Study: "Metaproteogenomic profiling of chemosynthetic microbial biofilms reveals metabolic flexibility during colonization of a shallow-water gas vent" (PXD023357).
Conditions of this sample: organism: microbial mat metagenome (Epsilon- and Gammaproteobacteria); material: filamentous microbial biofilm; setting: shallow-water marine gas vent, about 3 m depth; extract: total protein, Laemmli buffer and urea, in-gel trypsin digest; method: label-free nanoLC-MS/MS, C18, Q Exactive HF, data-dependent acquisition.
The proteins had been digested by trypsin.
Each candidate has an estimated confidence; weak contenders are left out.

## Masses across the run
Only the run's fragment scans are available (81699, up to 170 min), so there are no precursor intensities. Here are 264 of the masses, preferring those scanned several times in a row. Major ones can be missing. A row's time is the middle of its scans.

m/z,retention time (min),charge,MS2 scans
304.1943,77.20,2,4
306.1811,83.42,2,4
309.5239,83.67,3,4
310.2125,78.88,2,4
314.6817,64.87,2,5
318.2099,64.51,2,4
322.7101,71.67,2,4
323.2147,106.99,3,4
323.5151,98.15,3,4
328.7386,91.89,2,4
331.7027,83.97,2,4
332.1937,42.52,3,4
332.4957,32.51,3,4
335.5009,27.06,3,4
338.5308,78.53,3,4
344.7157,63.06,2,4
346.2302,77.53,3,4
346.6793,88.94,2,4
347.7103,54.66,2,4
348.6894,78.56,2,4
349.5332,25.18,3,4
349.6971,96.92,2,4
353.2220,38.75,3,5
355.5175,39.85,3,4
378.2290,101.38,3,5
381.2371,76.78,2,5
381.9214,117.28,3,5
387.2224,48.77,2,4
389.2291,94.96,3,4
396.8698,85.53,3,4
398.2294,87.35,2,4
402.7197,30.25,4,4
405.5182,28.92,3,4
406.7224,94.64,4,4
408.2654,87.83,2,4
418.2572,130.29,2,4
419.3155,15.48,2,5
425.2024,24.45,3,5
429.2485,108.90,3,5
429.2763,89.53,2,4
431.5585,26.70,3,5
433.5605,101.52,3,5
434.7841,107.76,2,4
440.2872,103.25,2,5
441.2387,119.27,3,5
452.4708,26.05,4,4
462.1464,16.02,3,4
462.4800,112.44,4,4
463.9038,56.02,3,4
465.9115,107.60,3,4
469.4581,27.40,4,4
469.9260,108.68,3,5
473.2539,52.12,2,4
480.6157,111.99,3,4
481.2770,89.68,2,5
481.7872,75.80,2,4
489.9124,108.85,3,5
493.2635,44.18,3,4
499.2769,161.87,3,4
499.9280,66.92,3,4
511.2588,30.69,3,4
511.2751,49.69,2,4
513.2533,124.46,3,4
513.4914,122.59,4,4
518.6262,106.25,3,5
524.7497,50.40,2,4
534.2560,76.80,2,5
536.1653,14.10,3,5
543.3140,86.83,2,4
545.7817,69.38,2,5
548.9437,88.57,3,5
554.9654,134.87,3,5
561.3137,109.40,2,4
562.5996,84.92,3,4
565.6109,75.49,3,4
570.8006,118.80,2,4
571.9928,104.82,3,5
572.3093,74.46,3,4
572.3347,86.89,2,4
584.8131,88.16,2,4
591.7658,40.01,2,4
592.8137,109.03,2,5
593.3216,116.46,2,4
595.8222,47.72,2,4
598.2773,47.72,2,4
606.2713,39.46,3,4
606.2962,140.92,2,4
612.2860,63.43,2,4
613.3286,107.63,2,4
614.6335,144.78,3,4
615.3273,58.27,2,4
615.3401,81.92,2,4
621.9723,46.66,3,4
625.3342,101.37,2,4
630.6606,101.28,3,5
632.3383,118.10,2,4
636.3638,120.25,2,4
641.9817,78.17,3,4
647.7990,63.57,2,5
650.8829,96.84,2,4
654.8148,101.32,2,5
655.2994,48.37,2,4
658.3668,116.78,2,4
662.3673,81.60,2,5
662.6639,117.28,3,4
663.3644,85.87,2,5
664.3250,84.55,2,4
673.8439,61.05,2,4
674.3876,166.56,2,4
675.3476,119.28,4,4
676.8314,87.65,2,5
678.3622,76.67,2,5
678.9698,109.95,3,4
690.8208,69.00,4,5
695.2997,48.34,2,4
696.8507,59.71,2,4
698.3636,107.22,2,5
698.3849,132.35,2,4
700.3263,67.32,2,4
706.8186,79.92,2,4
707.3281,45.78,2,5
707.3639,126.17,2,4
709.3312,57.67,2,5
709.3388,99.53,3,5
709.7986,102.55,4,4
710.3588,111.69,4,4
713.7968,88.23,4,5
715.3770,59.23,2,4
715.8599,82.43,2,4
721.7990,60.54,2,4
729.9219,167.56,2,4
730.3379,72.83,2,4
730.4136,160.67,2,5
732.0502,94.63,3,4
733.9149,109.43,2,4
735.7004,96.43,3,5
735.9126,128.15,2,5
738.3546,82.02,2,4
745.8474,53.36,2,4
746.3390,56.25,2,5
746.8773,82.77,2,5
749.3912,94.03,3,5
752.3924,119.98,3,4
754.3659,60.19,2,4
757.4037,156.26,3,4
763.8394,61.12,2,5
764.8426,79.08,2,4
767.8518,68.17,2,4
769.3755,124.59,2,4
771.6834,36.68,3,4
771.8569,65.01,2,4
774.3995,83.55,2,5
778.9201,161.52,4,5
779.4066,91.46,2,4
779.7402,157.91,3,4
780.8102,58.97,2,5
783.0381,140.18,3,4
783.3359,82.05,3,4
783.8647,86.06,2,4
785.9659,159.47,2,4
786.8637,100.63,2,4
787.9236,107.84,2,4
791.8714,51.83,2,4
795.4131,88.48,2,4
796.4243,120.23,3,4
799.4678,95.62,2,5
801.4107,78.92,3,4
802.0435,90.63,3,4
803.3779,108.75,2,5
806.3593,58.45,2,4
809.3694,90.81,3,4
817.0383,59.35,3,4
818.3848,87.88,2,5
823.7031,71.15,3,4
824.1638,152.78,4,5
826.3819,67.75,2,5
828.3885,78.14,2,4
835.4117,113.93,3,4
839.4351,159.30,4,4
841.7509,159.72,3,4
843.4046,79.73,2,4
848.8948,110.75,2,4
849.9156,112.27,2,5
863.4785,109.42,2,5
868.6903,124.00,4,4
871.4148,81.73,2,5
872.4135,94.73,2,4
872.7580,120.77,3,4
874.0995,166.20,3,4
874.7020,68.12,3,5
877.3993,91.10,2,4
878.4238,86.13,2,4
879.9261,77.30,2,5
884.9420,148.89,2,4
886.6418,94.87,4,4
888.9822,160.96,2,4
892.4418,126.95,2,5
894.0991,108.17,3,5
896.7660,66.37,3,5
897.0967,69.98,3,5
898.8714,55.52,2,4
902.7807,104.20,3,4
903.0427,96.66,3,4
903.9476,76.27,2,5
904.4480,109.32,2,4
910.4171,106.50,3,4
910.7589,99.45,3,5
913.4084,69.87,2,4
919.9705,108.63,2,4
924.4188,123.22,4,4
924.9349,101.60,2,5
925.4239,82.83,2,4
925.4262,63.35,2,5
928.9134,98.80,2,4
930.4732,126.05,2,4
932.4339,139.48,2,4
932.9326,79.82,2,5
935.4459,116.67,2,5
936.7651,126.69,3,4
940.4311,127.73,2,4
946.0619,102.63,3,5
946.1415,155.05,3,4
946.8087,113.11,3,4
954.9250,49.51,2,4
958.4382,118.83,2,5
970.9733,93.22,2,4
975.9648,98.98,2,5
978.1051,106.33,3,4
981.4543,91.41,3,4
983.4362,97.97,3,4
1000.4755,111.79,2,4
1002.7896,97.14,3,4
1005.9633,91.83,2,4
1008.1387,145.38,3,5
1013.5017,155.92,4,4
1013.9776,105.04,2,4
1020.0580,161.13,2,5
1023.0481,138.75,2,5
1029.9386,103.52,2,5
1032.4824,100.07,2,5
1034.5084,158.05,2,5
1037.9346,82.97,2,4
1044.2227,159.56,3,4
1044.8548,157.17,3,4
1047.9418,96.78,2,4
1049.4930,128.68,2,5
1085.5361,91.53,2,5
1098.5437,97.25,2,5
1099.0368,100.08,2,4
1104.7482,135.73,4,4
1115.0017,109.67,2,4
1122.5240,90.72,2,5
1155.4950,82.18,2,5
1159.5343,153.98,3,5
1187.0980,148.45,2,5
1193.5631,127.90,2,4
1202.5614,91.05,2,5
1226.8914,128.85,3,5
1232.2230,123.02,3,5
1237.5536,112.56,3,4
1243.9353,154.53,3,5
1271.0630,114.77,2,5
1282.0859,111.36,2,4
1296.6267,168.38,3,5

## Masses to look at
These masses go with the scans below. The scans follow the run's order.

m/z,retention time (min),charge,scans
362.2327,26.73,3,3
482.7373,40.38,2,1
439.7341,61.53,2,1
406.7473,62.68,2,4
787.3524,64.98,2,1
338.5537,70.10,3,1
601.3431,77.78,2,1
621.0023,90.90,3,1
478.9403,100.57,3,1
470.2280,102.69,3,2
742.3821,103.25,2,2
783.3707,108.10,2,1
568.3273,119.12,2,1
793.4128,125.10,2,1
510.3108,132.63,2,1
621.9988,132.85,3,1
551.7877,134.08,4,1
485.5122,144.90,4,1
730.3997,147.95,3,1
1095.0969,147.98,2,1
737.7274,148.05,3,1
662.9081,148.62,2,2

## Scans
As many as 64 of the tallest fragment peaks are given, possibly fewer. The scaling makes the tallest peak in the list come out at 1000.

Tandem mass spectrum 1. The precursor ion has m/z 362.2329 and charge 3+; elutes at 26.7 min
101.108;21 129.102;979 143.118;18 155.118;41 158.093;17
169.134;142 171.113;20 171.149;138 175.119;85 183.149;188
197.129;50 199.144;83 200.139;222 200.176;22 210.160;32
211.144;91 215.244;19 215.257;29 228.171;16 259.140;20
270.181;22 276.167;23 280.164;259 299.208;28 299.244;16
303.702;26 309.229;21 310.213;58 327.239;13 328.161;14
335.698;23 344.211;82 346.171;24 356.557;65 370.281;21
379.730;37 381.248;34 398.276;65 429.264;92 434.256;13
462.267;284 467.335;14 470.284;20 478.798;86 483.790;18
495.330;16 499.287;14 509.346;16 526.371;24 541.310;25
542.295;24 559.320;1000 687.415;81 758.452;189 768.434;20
Candidates, best first:
1. KVVAKPVSTR (0.99)
Assignments:
y_1 175.119
y_2 276.167
y_4 462.267
y_5 559.320
y_5²⁺ 280.164
y_6 687.415
y_6²⁺ 344.211
y_7 758.452
y_7²⁺ 379.730
y_8²⁺ 429.264
y_9²⁺ 478.798
b_2 228.171
b_3 327.239
b_4 398.276
b_5 526.371
y_1-NH3 158.093
y_2-NH3 259.140
y_3-NH3 346.171
y_5-H2O 541.310
y_5-NH3 542.295
y_6-NH3²⁺ 335.698
y_9-NH3²⁺ 470.284
b_2-H2O 210.160
b_2-NH3 211.144
b_3-H2O 309.229
b_3-NH3 310.213
b_3-H2O²⁺ 155.118
b_4-NH3 381.248
b_5-NH3 509.346
b_6-NH3²⁺ 303.702
a_1 101.108
a_2 200.176
a_3 299.244
a_4 370.281
p-NH3³⁺ 356.557
int(VA-CO) 143.118
int(PV-CO) 169.134
int(VA) 171.113
int(VV-CO) 171.149
int(PV) 197.129
int(VV) 199.144
int(AK) 200.139
int(VVA) 270.181
int(VAK) 299.208

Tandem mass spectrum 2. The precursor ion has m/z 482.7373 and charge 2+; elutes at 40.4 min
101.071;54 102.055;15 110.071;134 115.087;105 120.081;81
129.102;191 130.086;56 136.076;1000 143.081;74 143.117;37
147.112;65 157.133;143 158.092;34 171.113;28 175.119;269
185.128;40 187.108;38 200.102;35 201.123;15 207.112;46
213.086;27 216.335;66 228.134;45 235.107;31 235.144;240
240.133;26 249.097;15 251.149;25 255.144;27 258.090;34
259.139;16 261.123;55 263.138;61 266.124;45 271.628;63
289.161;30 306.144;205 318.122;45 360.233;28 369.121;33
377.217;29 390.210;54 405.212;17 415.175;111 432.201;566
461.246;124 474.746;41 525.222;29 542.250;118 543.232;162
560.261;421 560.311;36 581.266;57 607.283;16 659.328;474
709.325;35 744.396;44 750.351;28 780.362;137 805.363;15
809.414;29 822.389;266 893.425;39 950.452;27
Candidates, best first:
1. AAYVQPC[Carbamidomethyl]R (0.99)
Assignments:
y_1 175.119
y_3 432.201
y_4 560.261
y_5 659.328
y_6 822.389
y_7 893.425
b_2 143.081
b_3 306.144
b_4 405.212
y_1-NH3 158.092
y_2-NH3 318.122
y_3-NH3 415.175
y_4-H2O 542.250
y_4-NH3 543.232
y_6-NH3 805.363
a_2 115.087
a_4 377.217
int(AY-CO) 207.112
int(VQ) 228.134
int(AY) 235.107
int(YV-CO) 235.144
int(PC[Carbamidomethyl]) 258.090
int(YV) 263.138
Q immonium 101.071
Y immonium 136.076

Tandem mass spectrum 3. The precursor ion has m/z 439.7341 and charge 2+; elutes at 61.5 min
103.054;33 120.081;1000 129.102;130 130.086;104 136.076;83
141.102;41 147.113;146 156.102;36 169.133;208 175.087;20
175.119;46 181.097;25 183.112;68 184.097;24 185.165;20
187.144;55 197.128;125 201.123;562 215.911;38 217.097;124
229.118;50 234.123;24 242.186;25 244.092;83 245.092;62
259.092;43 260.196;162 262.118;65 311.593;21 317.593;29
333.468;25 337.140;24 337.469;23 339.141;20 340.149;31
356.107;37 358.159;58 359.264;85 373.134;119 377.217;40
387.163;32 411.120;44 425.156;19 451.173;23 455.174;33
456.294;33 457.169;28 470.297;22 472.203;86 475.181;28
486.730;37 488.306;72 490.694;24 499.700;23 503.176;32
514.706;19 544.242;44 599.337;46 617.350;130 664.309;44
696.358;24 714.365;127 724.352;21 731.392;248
Candidates, best first:
1. FNEEVIK (0.98)
Assignments:
y_1 147.113
y_2 260.196
y_3 359.264
y_4 488.306
y_5 617.350
y_6 731.392
b_2 262.118
y_1-H2O 129.102
y_1-NH3 130.086
y_2-H2O 242.186
y_4-H2O 470.297
y_5-H2O 599.337
y_6-NH3 714.365
b_2-NH3 245.092
b_4-NH3 503.176
a_2 234.123
int(EV-CO) 201.123
int(EV) 229.118
int(NE) 244.092
int(EE) 259.092
int(EEV-H2O) 340.149
int(EEV) 358.159
int(NEE) 373.134
int(NEEV) 472.203
F immonium 120.081

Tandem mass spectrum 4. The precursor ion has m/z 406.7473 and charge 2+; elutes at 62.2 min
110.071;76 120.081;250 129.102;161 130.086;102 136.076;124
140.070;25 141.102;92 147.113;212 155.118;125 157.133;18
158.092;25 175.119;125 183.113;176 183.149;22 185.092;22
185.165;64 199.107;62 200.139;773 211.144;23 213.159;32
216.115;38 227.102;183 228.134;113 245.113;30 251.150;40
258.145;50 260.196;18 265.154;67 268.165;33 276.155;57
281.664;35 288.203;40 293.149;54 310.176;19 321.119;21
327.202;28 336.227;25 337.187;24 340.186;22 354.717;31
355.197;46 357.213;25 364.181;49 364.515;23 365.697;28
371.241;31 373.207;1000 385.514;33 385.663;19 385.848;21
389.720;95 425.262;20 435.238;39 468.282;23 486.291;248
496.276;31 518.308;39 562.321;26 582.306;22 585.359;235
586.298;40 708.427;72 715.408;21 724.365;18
Candidates, best first:
1. NIVLPEK (0.80)
2. anything else (0.20)
Assignments:
y_1 147.113
y_2 276.155
y_3 373.207
y_4 486.291
y_5 585.359
b_2 228.134
b_3 327.202
y_1-H2O 129.102
y_1-NH3 130.086
y_2-H2O 258.145
y_3-H2O 355.197
y_4-H2O 468.282
b_3-NH3 310.176
a_2 200.139
int(LP-CO) 183.149
int(IV-CO) 185.165
int(PE-CO) 199.107
int(LP) 211.144
int(IV) 213.159
int(PE) 227.102
int(LPE) 340.186

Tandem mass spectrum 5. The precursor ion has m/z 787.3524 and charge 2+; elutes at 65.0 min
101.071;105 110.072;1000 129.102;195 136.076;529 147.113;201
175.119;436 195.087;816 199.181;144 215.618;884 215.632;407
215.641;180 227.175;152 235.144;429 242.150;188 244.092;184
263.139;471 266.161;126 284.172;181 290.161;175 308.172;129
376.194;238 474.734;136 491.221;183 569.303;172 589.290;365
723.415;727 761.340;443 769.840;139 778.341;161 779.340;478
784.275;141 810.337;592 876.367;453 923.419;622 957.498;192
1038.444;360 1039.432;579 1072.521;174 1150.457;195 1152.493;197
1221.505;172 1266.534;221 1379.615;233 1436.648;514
Candidates, best first:
1. HGLNNDLGFDN[Deamidated]NSR (0.98)
Assignments:
y_1 175.119
y_3 376.194
y_4 491.221
y_7 810.337
y_8 923.419
y_9 1038.444
y_10 1152.493
y_11 1266.534
y_12 1379.615
y_13 1436.648
b_2 195.087
b_3 308.172
b_3-H2O 290.161
p-H2O²⁺ 778.341
H immonium 110.072

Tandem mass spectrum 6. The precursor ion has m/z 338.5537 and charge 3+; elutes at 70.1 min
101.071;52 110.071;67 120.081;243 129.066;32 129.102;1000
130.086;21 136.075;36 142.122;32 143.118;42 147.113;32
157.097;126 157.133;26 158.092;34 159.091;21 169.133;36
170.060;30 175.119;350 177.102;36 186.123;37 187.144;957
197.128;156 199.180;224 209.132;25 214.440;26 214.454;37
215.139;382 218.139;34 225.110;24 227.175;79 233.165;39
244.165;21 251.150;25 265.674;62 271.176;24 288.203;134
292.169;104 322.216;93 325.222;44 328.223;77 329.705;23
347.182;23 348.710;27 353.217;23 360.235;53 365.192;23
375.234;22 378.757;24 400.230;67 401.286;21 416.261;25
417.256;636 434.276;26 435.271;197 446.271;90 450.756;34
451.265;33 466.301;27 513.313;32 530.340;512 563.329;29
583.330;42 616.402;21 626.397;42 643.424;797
Candidates, best first:
1. GVTILIGGKR (0.99)
Assignments:
y_1 175.119
y_3 360.235
y_4 417.256
y_4²⁺ 209.132
y_5 530.340
y_5²⁺ 265.674
y_6 643.424
y_6²⁺ 322.216
y_7²⁺ 378.757
b_2 157.097
y_1-NH3 158.092
y_4-NH3 400.230
y_5-NH3 513.313
y_6-NH3 626.397
b_4-H2O 353.217
b_5-H2O 466.301
a_2 129.102
int(GK) 186.123
int(TI-CO) 187.144
int(TI-H2O) 197.128
int(IL-CO) 199.180
int(TI) 215.139
int(IL) 227.175
int(TIL) 328.223

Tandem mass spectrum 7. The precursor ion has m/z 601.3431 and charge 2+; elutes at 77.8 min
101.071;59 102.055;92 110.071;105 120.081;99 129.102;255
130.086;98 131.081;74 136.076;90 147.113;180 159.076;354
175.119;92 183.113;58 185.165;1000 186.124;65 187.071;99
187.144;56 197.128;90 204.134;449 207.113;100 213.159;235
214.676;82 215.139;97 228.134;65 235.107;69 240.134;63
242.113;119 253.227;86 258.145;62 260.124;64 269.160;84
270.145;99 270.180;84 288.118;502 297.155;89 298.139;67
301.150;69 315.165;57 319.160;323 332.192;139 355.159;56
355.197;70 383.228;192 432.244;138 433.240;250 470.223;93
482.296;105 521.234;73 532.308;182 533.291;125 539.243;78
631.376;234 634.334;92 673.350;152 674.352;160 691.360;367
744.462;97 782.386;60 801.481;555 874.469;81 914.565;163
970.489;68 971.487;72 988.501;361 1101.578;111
Candidates, best first:
1. TGEIGIVVTGQK (0.99)
Assignments:
y_1 147.113
y_3 332.192
y_4 433.240
y_5 532.308
y_6 631.376
y_7 744.462
y_8 801.481
y_9 914.565
b_2 159.076
b_3 288.118
y_1-H2O 129.102
y_1-NH3 130.086
y_2-NH3 258.145
y_3-NH3 315.165
a_2 131.081
a_3 260.124
int(GIV) 270.180
Q immonium 101.071
E immonium 102.055

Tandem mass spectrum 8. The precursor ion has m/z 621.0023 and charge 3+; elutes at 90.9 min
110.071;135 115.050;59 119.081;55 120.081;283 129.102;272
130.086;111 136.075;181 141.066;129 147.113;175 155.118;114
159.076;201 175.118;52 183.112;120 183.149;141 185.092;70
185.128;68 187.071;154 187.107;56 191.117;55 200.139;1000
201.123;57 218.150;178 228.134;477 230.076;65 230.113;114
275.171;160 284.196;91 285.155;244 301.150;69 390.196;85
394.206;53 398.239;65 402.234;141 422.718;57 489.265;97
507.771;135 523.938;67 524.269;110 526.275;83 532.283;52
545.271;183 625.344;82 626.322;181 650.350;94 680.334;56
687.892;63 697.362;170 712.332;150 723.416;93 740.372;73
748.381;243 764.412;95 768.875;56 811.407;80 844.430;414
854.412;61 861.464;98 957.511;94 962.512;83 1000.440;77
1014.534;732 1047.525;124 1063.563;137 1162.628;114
Candidates, best first:
1. GETQAIVVTTLGTEKDAK (0.99)
Assignments:
y_1 147.113
y_2 218.150
y_7 748.381
y_8 861.464
y_9 962.512
y_10 1063.563
y_10²⁺ 532.283
y_11 1162.628
y_13²⁺ 687.892
y_14²⁺ 723.416
b_2 187.071
y_1-H2O 129.102
y_1-NH3 130.086
y_2-H2O 200.139
y_2-NH3 201.123
a_2 159.076
int(AIV) 284.196
int(TQA) 301.150
Likely also present: NIGIFAHVDAGK, 2+, precursor 621.34. Ions: b_2 228.134, y_3 275.171, b_3 285.155, y_4 390.196, b_4 398.239, y_5 489.265, y_6 626.322, y_7 697.362, y_8 844.430, y_9 957.511, y_10 1014.534

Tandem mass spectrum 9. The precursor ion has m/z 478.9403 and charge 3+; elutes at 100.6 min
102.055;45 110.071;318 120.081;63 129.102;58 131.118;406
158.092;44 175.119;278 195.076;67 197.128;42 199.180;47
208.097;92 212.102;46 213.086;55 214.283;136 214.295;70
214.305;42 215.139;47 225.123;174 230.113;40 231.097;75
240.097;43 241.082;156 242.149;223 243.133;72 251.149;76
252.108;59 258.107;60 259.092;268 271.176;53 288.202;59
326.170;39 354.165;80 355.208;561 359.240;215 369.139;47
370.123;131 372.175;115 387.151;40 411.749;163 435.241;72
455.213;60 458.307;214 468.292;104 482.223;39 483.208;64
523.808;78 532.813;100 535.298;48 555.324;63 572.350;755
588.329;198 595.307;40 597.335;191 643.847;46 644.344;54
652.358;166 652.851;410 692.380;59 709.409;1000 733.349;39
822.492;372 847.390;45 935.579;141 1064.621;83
Candidates, best first:
1. LQQ[Deamidated]ELLHNVALR (0.99)
Assignments:
y_1 175.119
y_2 288.202
y_3 359.240
y_4 458.307
y_5 572.350
y_6 709.409
y_6²⁺ 355.208
y_7 822.492
y_7²⁺ 411.749
y_8 935.579
y_8²⁺ 468.292
y_9 1064.621
y_9²⁺ 532.813
y_10²⁺ 597.335
b_2 242.149
y_1-NH3 158.092
y_2-NH3 271.176
y_5-NH3 555.324
y_6-NH3 692.380
y_9-H2O²⁺ 523.808
y_10-H2O²⁺ 588.329
y_11-H2O²⁺ 652.358
y_11-NH3²⁺ 652.851
b_2-NH3 225.123
b_3-NH3 354.165
b_4-H2O 482.223
b_4-NH3 483.208
b_5-H2O 595.307
int(EL-CO) 215.139
int(QQ[Deamidated]-CO) 230.113
int(Q[Deamidated]E-CO) 231.097
int(Q[Deamidated]E-H2O) 241.082
int(EL) 243.133
int(LH) 251.149
int(HN) 252.108
int(QQ[Deamidated]) 258.107
int(Q[Deamidated]E) 259.092
int(QQ[Deamidated]E-H2O) 369.139
int(Q[Deamidated]EL) 372.175
int(QQ[Deamidated]E) 387.151
E immonium 102.055
H immonium 110.071

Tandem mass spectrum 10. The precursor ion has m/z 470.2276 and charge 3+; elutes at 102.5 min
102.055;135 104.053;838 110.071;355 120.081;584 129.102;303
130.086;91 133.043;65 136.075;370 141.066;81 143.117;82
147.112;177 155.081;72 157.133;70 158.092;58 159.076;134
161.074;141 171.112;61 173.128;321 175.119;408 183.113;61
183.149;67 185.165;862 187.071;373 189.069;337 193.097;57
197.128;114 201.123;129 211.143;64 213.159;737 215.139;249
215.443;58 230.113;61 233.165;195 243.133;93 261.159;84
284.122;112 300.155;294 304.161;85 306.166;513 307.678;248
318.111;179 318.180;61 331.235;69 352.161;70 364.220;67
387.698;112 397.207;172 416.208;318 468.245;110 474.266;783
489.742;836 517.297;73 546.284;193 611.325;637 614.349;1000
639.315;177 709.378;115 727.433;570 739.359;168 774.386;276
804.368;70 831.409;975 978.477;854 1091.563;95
Candidates, best first:
1. MGELFGYHGLER (0.99)
Assignments:
y_1 175.119
y_2 304.161
y_4 474.266
y_5 611.325
y_5²⁺ 306.166
y_6 774.386
y_6²⁺ 387.698
y_7 831.409
y_7²⁺ 416.208
y_8 978.477
y_8²⁺ 489.742
y_9 1091.563
y_9²⁺ 546.284
y_11²⁺ 639.315
b_2 189.069
b_3 318.111
y_1-NH3 158.092
a_2 161.074
int(GL-CO) 143.117
int(GE-CO) 159.076
int(GL) 171.112
int(GE) 187.071
int(EL-CO) 215.139
int(LF-CO) 233.165
int(EL) 243.133
int(LF) 261.159
int(GEL) 300.155
int(LFG) 318.180
E immonium 102.055
M immonium 104.053
H immonium 110.071
F immonium 120.081
Y immonium 136.075

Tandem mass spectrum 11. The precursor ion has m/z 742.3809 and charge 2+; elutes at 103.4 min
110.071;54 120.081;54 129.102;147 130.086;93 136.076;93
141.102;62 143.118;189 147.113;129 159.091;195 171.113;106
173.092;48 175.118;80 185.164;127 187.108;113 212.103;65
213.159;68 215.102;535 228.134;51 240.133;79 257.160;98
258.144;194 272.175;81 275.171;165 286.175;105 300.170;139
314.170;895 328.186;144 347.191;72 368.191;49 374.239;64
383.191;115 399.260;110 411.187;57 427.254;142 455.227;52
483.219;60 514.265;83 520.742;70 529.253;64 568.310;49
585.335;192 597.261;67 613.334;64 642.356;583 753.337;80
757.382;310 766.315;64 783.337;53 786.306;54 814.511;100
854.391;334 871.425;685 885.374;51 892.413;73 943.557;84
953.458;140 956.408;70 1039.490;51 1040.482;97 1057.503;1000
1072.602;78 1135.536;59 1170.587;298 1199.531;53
Candidates, best first:
1. VDVLWNDGPNVQK (0.99)
Assignments:
y_1 147.113
y_2 275.171
y_3 374.239
y_5 585.335
y_6 642.356
y_7 757.382
y_8 871.425
y_9 1057.503
y_9²⁺ 529.253
y_10 1170.587
b_2 215.102
b_3 314.170
b_4 427.254
b_5 613.334
y_1-H2O 129.102
y_1-NH3 130.086
y_2-H2O 257.160
y_2-NH3 258.144
y_5-NH3 568.310
y_8-NH3 854.391
y_9-H2O 1039.490
y_9-NH3 1040.482
y_9-NH3²⁺ 520.742
a_2 187.108
a_3 286.175
a_4 399.260
int(VL-CO) 185.164
int(PN) 212.103
int(VL) 213.159
int(VQ) 228.134
int(LW-CO) 272.175
int(LW) 300.170
int(DVL) 328.186
int(GPNV) 368.191
int(DVLW) 514.265
W immonium 159.091

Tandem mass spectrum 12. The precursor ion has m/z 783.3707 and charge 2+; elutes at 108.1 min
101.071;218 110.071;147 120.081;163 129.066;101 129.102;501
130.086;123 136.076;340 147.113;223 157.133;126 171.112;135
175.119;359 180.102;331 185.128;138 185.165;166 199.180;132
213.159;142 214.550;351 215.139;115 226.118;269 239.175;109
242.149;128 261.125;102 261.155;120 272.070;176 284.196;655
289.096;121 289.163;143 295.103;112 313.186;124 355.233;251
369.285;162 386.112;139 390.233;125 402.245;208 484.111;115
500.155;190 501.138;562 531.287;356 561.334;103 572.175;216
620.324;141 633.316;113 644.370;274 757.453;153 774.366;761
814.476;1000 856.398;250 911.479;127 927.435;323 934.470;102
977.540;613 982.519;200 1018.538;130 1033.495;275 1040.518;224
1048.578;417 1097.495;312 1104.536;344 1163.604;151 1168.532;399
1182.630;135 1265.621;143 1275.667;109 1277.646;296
Candidates, best first:
1. QC[Carbamidomethyl]NDAYGLIEINR (0.99)
Assignments:
y_1 175.119
y_2 289.163
y_3 402.245
y_4 531.287
y_5 644.370
y_6 757.453
y_7 814.476
y_8 977.540
y_9 1048.578
y_10 1163.604
y_11 1277.646
b_2 289.096
b_2-NH3 272.070
b_3-NH3 386.112
b_4-H2O 500.155
b_4-NH3 501.138
b_5-NH3 572.175
a_1 101.071
p-H2O²⁺ 774.366
int(GL) 171.112
int(GLI) 284.196
Y immonium 136.076

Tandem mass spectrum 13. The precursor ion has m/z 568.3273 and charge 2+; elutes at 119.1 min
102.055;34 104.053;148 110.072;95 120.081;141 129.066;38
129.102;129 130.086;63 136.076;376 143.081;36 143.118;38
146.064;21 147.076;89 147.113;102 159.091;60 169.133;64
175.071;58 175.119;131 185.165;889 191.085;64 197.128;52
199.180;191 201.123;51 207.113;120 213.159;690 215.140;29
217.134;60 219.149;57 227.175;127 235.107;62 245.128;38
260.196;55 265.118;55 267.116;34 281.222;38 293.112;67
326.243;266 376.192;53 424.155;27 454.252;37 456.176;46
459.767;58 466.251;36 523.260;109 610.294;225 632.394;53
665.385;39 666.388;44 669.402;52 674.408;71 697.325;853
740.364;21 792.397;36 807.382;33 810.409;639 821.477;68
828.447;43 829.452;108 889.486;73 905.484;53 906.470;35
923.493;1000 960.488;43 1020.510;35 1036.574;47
Candidates, best first:
1. VILLSSFSNR (0.99)
Assignments:
y_1 175.119
y_3 376.192
y_4 523.260
y_5 610.294
y_6 697.325
y_7 810.409
y_8 923.493
y_9 1036.574
b_2 213.159
b_3 326.243
y_7-H2O 792.397
y_8-H2O 905.484
y_8-NH3 906.470
a_2 185.165
int(SS-CO) 147.076
int(SS) 175.071
int(IL-CO) 199.180
int(LS) 201.123
int(SF-CO) 207.113
int(IL) 227.175
int(SF) 235.107
F immonium 120.081

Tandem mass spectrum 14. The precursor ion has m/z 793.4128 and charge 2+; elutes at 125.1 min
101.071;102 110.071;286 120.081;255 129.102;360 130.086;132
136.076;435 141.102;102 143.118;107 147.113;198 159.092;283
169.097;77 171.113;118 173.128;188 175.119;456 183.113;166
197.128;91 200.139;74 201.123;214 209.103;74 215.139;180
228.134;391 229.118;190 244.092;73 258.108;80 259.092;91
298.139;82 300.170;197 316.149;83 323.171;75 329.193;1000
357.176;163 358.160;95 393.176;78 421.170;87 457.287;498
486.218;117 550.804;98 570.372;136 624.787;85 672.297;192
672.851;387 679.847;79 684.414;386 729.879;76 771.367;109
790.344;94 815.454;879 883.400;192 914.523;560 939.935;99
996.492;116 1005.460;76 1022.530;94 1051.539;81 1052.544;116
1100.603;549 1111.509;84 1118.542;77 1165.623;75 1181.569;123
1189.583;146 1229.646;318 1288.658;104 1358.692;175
Candidates, best first:
1. GAVEEWVMNIKPGR (0.99)
Assignments:
y_1 175.119
y_3 329.193
y_4 457.287
y_5 570.372
y_6 684.414
y_7 815.454
y_8 914.523
y_9 1100.603
y_9²⁺ 550.804
y_10 1229.646
y_11 1358.692
y_11²⁺ 679.847
b_3 228.134
b_4 357.176
b_5 486.218
b_6 672.297
b_7 771.367
a_2 101.071
a_3 200.139
int(AV-CO) 143.118
int(AV) 171.113
int(VE-CO) 201.123
int(VE) 229.118
int(EE) 259.092
int(VEE) 358.160
W immonium 159.092

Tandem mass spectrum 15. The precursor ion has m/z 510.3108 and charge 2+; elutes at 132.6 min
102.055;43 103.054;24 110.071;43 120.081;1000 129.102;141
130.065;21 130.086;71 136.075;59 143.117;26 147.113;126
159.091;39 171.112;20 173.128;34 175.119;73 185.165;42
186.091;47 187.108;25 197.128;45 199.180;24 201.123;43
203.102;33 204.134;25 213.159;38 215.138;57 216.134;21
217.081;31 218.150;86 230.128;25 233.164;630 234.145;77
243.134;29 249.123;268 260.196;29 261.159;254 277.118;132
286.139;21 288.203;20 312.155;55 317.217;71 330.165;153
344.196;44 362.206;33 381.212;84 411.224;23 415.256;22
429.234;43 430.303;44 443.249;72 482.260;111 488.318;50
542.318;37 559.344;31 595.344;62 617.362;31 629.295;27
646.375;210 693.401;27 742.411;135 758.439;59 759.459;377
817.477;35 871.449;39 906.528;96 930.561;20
Candidates, best first:
1. LFLSELVAK (0.99)
Assignments:
y_1 147.113
y_2 218.150
y_3 317.217
y_4 430.303
y_5 559.344
y_6 646.375
y_7 759.459
y_8 906.528
b_2 261.159
y_1-H2O 129.102
y_1-NH3 130.086
y_2-NH3 201.123
y_5-NH3 542.318
a_2 233.164
int(VA-CO) 143.117
int(VA) 171.112
int(LV-CO) 185.165
int(LV) 213.159
int(EL-CO) 215.138
int(SE) 217.081
int(EL) 243.134
int(LSE-H2O) 312.155
int(LSE) 330.165
int(SELV) 429.234
int(LSEL) 443.249
E immonium 102.055
F immonium 120.081

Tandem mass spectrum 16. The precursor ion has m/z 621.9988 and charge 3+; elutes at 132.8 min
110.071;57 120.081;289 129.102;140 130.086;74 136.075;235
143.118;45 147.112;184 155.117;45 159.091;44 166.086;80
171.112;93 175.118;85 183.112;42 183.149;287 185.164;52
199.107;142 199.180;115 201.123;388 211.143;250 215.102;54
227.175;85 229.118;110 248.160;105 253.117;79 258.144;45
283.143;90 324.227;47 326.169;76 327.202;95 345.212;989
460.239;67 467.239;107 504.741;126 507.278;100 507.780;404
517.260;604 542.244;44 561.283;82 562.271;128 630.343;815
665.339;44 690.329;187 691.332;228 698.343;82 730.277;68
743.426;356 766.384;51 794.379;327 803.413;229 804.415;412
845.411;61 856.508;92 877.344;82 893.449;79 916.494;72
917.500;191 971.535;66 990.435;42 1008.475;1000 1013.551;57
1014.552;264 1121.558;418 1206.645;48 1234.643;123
Candidates, best first:
1. YFRPTEVDLLLGDPTK (0.99)
Assignments:
y_1 147.112
y_2 248.160
y_3 345.212
y_4 460.239
y_5 517.260
y_6 630.343
y_7 743.426
y_8 856.508
y_9 971.535
b_3 467.239
b_5 665.339
b_6 794.379
b_7 893.449
b_8 1008.475
b_8²⁺ 504.741
b_9 1121.558
b_9²⁺ 561.283
b_10 1234.643
y_1-H2O 129.102
y_1-NH3 130.086
y_3-H2O 327.202
a_2 283.143
a_6 766.384
a_10 1206.645
int(LG-CO) 143.118
int(LG) 171.112
int(PT) 199.107
int(LL-CO) 199.180
int(EV-CO) 201.123
int(VD) 215.102
int(LL) 227.175
int(EV) 229.118
int(PTEVD) 542.244
F immonium 120.081
Y immonium 136.075

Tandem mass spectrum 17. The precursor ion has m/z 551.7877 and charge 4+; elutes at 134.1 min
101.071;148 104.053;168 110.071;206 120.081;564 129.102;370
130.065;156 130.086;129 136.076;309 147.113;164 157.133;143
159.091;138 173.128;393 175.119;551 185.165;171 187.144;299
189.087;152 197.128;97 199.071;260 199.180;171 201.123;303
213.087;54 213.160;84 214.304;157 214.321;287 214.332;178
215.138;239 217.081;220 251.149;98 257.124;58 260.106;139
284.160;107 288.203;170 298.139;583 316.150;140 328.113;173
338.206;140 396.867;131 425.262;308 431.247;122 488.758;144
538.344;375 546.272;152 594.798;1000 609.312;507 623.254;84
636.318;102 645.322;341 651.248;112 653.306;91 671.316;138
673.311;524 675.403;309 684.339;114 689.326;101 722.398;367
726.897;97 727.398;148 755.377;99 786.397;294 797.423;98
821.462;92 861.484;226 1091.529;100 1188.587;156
Candidates, best first:
1. GISNSLTITQPDDWHLHLR at M+1 (0.98)
Assignments:
y_1 175.119
y_2 288.203
y_3 425.262
y_4 538.344
y_5 675.403
y_5²⁺ 338.206
y_6 861.484
y_6²⁺ 431.247
y_7²⁺ 488.758
y_8 1091.529
y_8²⁺ 546.272
y_9 1188.587
y_9²⁺ 594.798
y_9³⁺ 396.867
int(PDD) 328.113
int(PDDWH) 651.248
Q immonium 101.071
H immonium 110.071
W immonium 159.091

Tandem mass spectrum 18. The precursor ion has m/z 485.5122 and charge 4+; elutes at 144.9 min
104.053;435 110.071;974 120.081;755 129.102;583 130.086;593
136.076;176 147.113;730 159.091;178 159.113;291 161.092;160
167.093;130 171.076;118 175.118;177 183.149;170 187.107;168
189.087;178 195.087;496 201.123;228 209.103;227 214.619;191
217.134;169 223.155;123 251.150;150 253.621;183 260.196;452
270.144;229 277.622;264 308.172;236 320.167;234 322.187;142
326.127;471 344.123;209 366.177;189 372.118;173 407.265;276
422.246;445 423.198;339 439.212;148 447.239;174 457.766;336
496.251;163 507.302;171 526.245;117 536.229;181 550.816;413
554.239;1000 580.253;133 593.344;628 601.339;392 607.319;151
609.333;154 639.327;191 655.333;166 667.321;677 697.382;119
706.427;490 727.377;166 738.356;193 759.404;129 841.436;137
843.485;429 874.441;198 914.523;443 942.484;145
Candidates, best first:
1. MGHIDLATSVAHIWFLK (0.99)
Assignments:
y_1 147.113
y_2 260.196
y_3 407.265
y_4 593.344
y_5 706.427
y_6 843.485
y_6²⁺ 422.246
y_7 914.523
y_7²⁺ 457.766
y_8²⁺ 507.302
y_9²⁺ 550.816
y_10²⁺ 601.339
b_3 326.127
b_4 439.212
b_5 554.239
b_5²⁺ 277.622
b_6 667.321
b_7 738.356
y_1-H2O 129.102
y_1-NH3 130.086
b_5-H2O 536.229
a_5 526.245
a_6 639.327
int(SV-CO) 159.113
int(TS-CO) 161.092
int(GH-CO) 167.093
int(TS-H2O) 171.076
int(SV) 187.107
int(TS) 189.087
int(GH) 195.087
int(AH) 209.103
int(HI-CO) 223.155
int(HI) 251.150
int(GHI) 308.172
int(AHI) 322.187
int(HID) 366.177
int(GHID) 423.198
int(IWF) 447.239
M immonium 104.053
H immonium 110.071
F immonium 120.081
W immonium 159.091

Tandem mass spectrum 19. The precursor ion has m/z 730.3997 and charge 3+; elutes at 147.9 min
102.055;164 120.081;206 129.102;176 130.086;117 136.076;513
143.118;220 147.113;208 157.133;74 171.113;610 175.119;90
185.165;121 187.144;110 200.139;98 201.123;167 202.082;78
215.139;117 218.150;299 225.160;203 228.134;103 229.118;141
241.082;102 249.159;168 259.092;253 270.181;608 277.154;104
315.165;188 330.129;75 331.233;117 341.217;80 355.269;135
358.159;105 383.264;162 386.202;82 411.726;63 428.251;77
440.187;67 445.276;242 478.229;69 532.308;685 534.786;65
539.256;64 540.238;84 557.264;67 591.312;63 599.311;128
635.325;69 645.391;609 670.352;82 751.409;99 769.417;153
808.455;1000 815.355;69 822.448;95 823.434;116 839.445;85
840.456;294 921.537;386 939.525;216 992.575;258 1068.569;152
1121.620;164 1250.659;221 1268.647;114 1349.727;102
Candidates, best first:
1. VAVIGGGNTAVEEALYLSNIAK (0.99)
Assignments:
y_1 147.113
y_2 218.150
y_3 331.233
y_4 445.276
y_5 532.308
y_6 645.391
y_7 808.455
y_8 921.537
y_9 992.575
y_10 1121.620
y_11 1250.659
y_12 1349.727
b_2 171.113
b_3 270.181
b_4 383.264
b_9 769.417
b_10 840.456
b_11 939.525
b_12 1068.569
b_14 1268.647
y_1-H2O 129.102
y_1-NH3 130.086
y_2-H2O 200.139
y_2-NH3 201.123
y_4-NH3 428.251
b_9-H2O 751.409
b_10-H2O 822.448
b_10-NH3 823.434
a_2 143.118
a_4 355.269
int(SN) 202.082
int(NI) 228.134
int(VE) 229.118
int(EE-H2O) 241.082
int(LY-CO) 249.159
int(EE) 259.092
int(LY) 277.154
int(LSN) 315.165
int(EEA) 330.129
int(AVIG) 341.217
int(VEE) 358.159
int(NTAV) 386.202
int(YLSN) 478.229
E immonium 102.055
Y immonium 136.076

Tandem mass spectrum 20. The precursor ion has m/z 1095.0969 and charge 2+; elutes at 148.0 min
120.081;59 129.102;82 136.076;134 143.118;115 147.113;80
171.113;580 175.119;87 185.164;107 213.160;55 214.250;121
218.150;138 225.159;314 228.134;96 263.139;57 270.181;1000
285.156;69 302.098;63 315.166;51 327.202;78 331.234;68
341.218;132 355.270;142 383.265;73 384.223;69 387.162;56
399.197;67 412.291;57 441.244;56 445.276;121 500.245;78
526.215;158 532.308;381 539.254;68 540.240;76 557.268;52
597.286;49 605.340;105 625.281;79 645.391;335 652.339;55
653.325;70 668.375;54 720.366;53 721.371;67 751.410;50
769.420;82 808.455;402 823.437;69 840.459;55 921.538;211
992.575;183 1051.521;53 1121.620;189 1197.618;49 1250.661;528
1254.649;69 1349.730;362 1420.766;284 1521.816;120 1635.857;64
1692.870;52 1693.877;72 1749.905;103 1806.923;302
Same neutral mass as scan 19, at another charge and at about the same time. Shared peaks include that scan's y_5, y_6, y_7, y_8, y_9, y_10, y_11 and y_12.
Candidates, best first:
1. VAVIGGGNTAVEEALYLSNIAK (0.99)
Assignments:
y_1 147.113
y_2 218.150
y_3 331.234
y_4 445.276
y_5 532.308
y_6 645.391
y_7 808.455
y_8 921.538
y_9 992.575
y_10 1121.620
y_11 1250.661
y_12 1349.730
y_13 1420.766
y_14 1521.816
y_15 1635.857
y_16 1692.870
y_17 1749.905
y_18 1806.923
b_2 171.113
b_3 270.181
b_4 383.265
b_8 668.375
b_9 769.420
b_10 840.459
b_13 1197.618
y_1-H2O 129.102
b_9-H2O 751.410
b_10-NH3 823.437
a_2 143.118
a_4 355.270
int(VI-CO) 185.164
int(VI) 213.160
int(NI) 228.134
int(IGGG) 285.156
int(LSN) 315.166
int(VIGG) 327.202
int(AVIG) 341.218
Y immonium 136.076
y_16 M+1 1693.877

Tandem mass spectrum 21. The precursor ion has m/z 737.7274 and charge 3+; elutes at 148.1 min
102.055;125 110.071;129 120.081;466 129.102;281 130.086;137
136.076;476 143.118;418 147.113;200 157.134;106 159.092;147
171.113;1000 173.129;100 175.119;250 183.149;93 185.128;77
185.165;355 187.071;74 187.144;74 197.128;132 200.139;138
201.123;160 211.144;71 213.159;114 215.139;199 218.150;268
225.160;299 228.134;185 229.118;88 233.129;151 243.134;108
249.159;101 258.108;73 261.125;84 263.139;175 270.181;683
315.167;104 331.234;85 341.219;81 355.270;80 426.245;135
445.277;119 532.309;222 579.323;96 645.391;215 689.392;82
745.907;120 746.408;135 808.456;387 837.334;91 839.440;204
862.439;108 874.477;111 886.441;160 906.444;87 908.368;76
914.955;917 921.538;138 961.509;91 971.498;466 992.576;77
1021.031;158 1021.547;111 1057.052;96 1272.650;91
Against scan 20, this peptide measures about 21.98 Da heavier. Recurring here: that scan's y_2, y_3, y_4, y_5, y_6, y_7, y_8 and y_9. Moved by the same mass: that scan's y_11 to 1272.650.
Candidates, best first:
1. VAVIGGGNTAVEEALYLSNIAK with a sodium ion in place of a proton (+21.982 Da) (unlocalised) (0.90)
Assignments:
y_1 147.113
y_2 218.150
y_3 331.234
y_4 445.277
y_5 532.309
y_6 645.391
y_7 808.456
y_8 921.538
y_9 992.576
y_11 1272.650
y_17²⁺ 886.441
y_18²⁺ 914.955
y_19²⁺ 971.498
y_20²⁺ 1021.031
b_2 171.113
b_3 270.181
y_1-H2O 129.102
y_1-NH3 130.086
y_2-H2O 200.139
y_2-NH3 201.123
y_18-NH3²⁺ 906.444
a_2 143.118
int(AL-CO) 157.134
int(AL) 185.128
int(VI-CO) 185.165
int(VI) 213.159
int(NI) 228.134
int(LSN) 315.167
int(AVIG) 341.219
E immonium 102.055
Y immonium 136.076

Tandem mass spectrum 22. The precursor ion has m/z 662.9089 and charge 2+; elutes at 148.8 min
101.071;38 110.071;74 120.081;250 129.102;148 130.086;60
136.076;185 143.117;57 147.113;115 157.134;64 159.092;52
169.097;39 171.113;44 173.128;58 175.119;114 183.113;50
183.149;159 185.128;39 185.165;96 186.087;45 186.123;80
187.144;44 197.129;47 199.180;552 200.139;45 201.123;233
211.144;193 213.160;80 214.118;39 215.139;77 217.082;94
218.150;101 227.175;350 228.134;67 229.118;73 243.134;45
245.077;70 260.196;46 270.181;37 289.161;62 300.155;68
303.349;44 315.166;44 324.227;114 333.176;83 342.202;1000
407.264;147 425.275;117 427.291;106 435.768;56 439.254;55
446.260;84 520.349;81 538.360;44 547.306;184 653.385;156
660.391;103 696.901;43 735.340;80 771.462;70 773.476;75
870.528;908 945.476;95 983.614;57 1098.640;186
Candidates, best first:
1. LLDIPLITIDAK (0.99)
Assignments:
y_1 147.113
y_2 218.150
y_3 333.176
y_4 446.260
y_5 547.306
y_6 660.391
y_7 773.476
y_8 870.528
y_8²⁺ 435.768
y_9 983.614
y_10 1098.640
b_2 227.175
b_3 342.202
y_1-H2O 129.102
y_1-NH3 130.086
y_2-H2O 200.139
y_2-NH3 201.123
y_3-H2O 315.166
a_2 199.180
int(IP-CO) 183.149
int(IT-CO) 187.144
int(IT-H2O) 197.129
int(IP) 211.144
int(IT) 215.139
int(LD) 229.118
int(IDA) 300.155
int(IPL) 324.227
int(PLIT) 425.275
int(LDIP) 439.254
int(PLITI) 538.360
int(PLITID) 653.385

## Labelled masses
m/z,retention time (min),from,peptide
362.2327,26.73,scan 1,KVVAKPVSTR
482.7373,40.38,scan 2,AAYVQPC[Carbamidomethyl]R
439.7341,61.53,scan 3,FNEEVIK
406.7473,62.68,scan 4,NIVLPEK (uncertain)
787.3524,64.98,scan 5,HGLNNDLGFDN[Deamidated]NSR
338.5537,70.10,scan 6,GVTILIGGKR
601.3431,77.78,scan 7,TGEIGIVVTGQK
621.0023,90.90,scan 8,GETQAIVVTTLGTEKDAK
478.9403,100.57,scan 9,LQQ[Deamidated]ELLHNVALR
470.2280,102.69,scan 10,MGELFGYHGLER
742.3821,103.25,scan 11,VDVLWNDGPNVQK
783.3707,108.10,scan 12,QC[Carbamidomethyl]NDAYGLIEINR
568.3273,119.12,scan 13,VILLSSFSNR
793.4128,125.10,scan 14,GAVEEWVMNIKPGR
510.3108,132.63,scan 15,LFLSELVAK
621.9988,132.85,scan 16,YFRPTEVDLLLGDPTK
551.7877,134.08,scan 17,GISNSLTITQPDDWHLHLR at M+1
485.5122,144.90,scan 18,MGHIDLATSVAHIWFLK
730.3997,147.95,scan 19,VAVIGGGNTAVEEALYLSNIAK
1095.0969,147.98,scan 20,VAVIGGGNTAVEEALYLSNIAK
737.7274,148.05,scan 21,VAVIGGGNTAVEEALYLSNIAK with a sodium ion in place of a proton (+21.982 Da); the site is not settled
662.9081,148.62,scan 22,LLDIPLITIDAK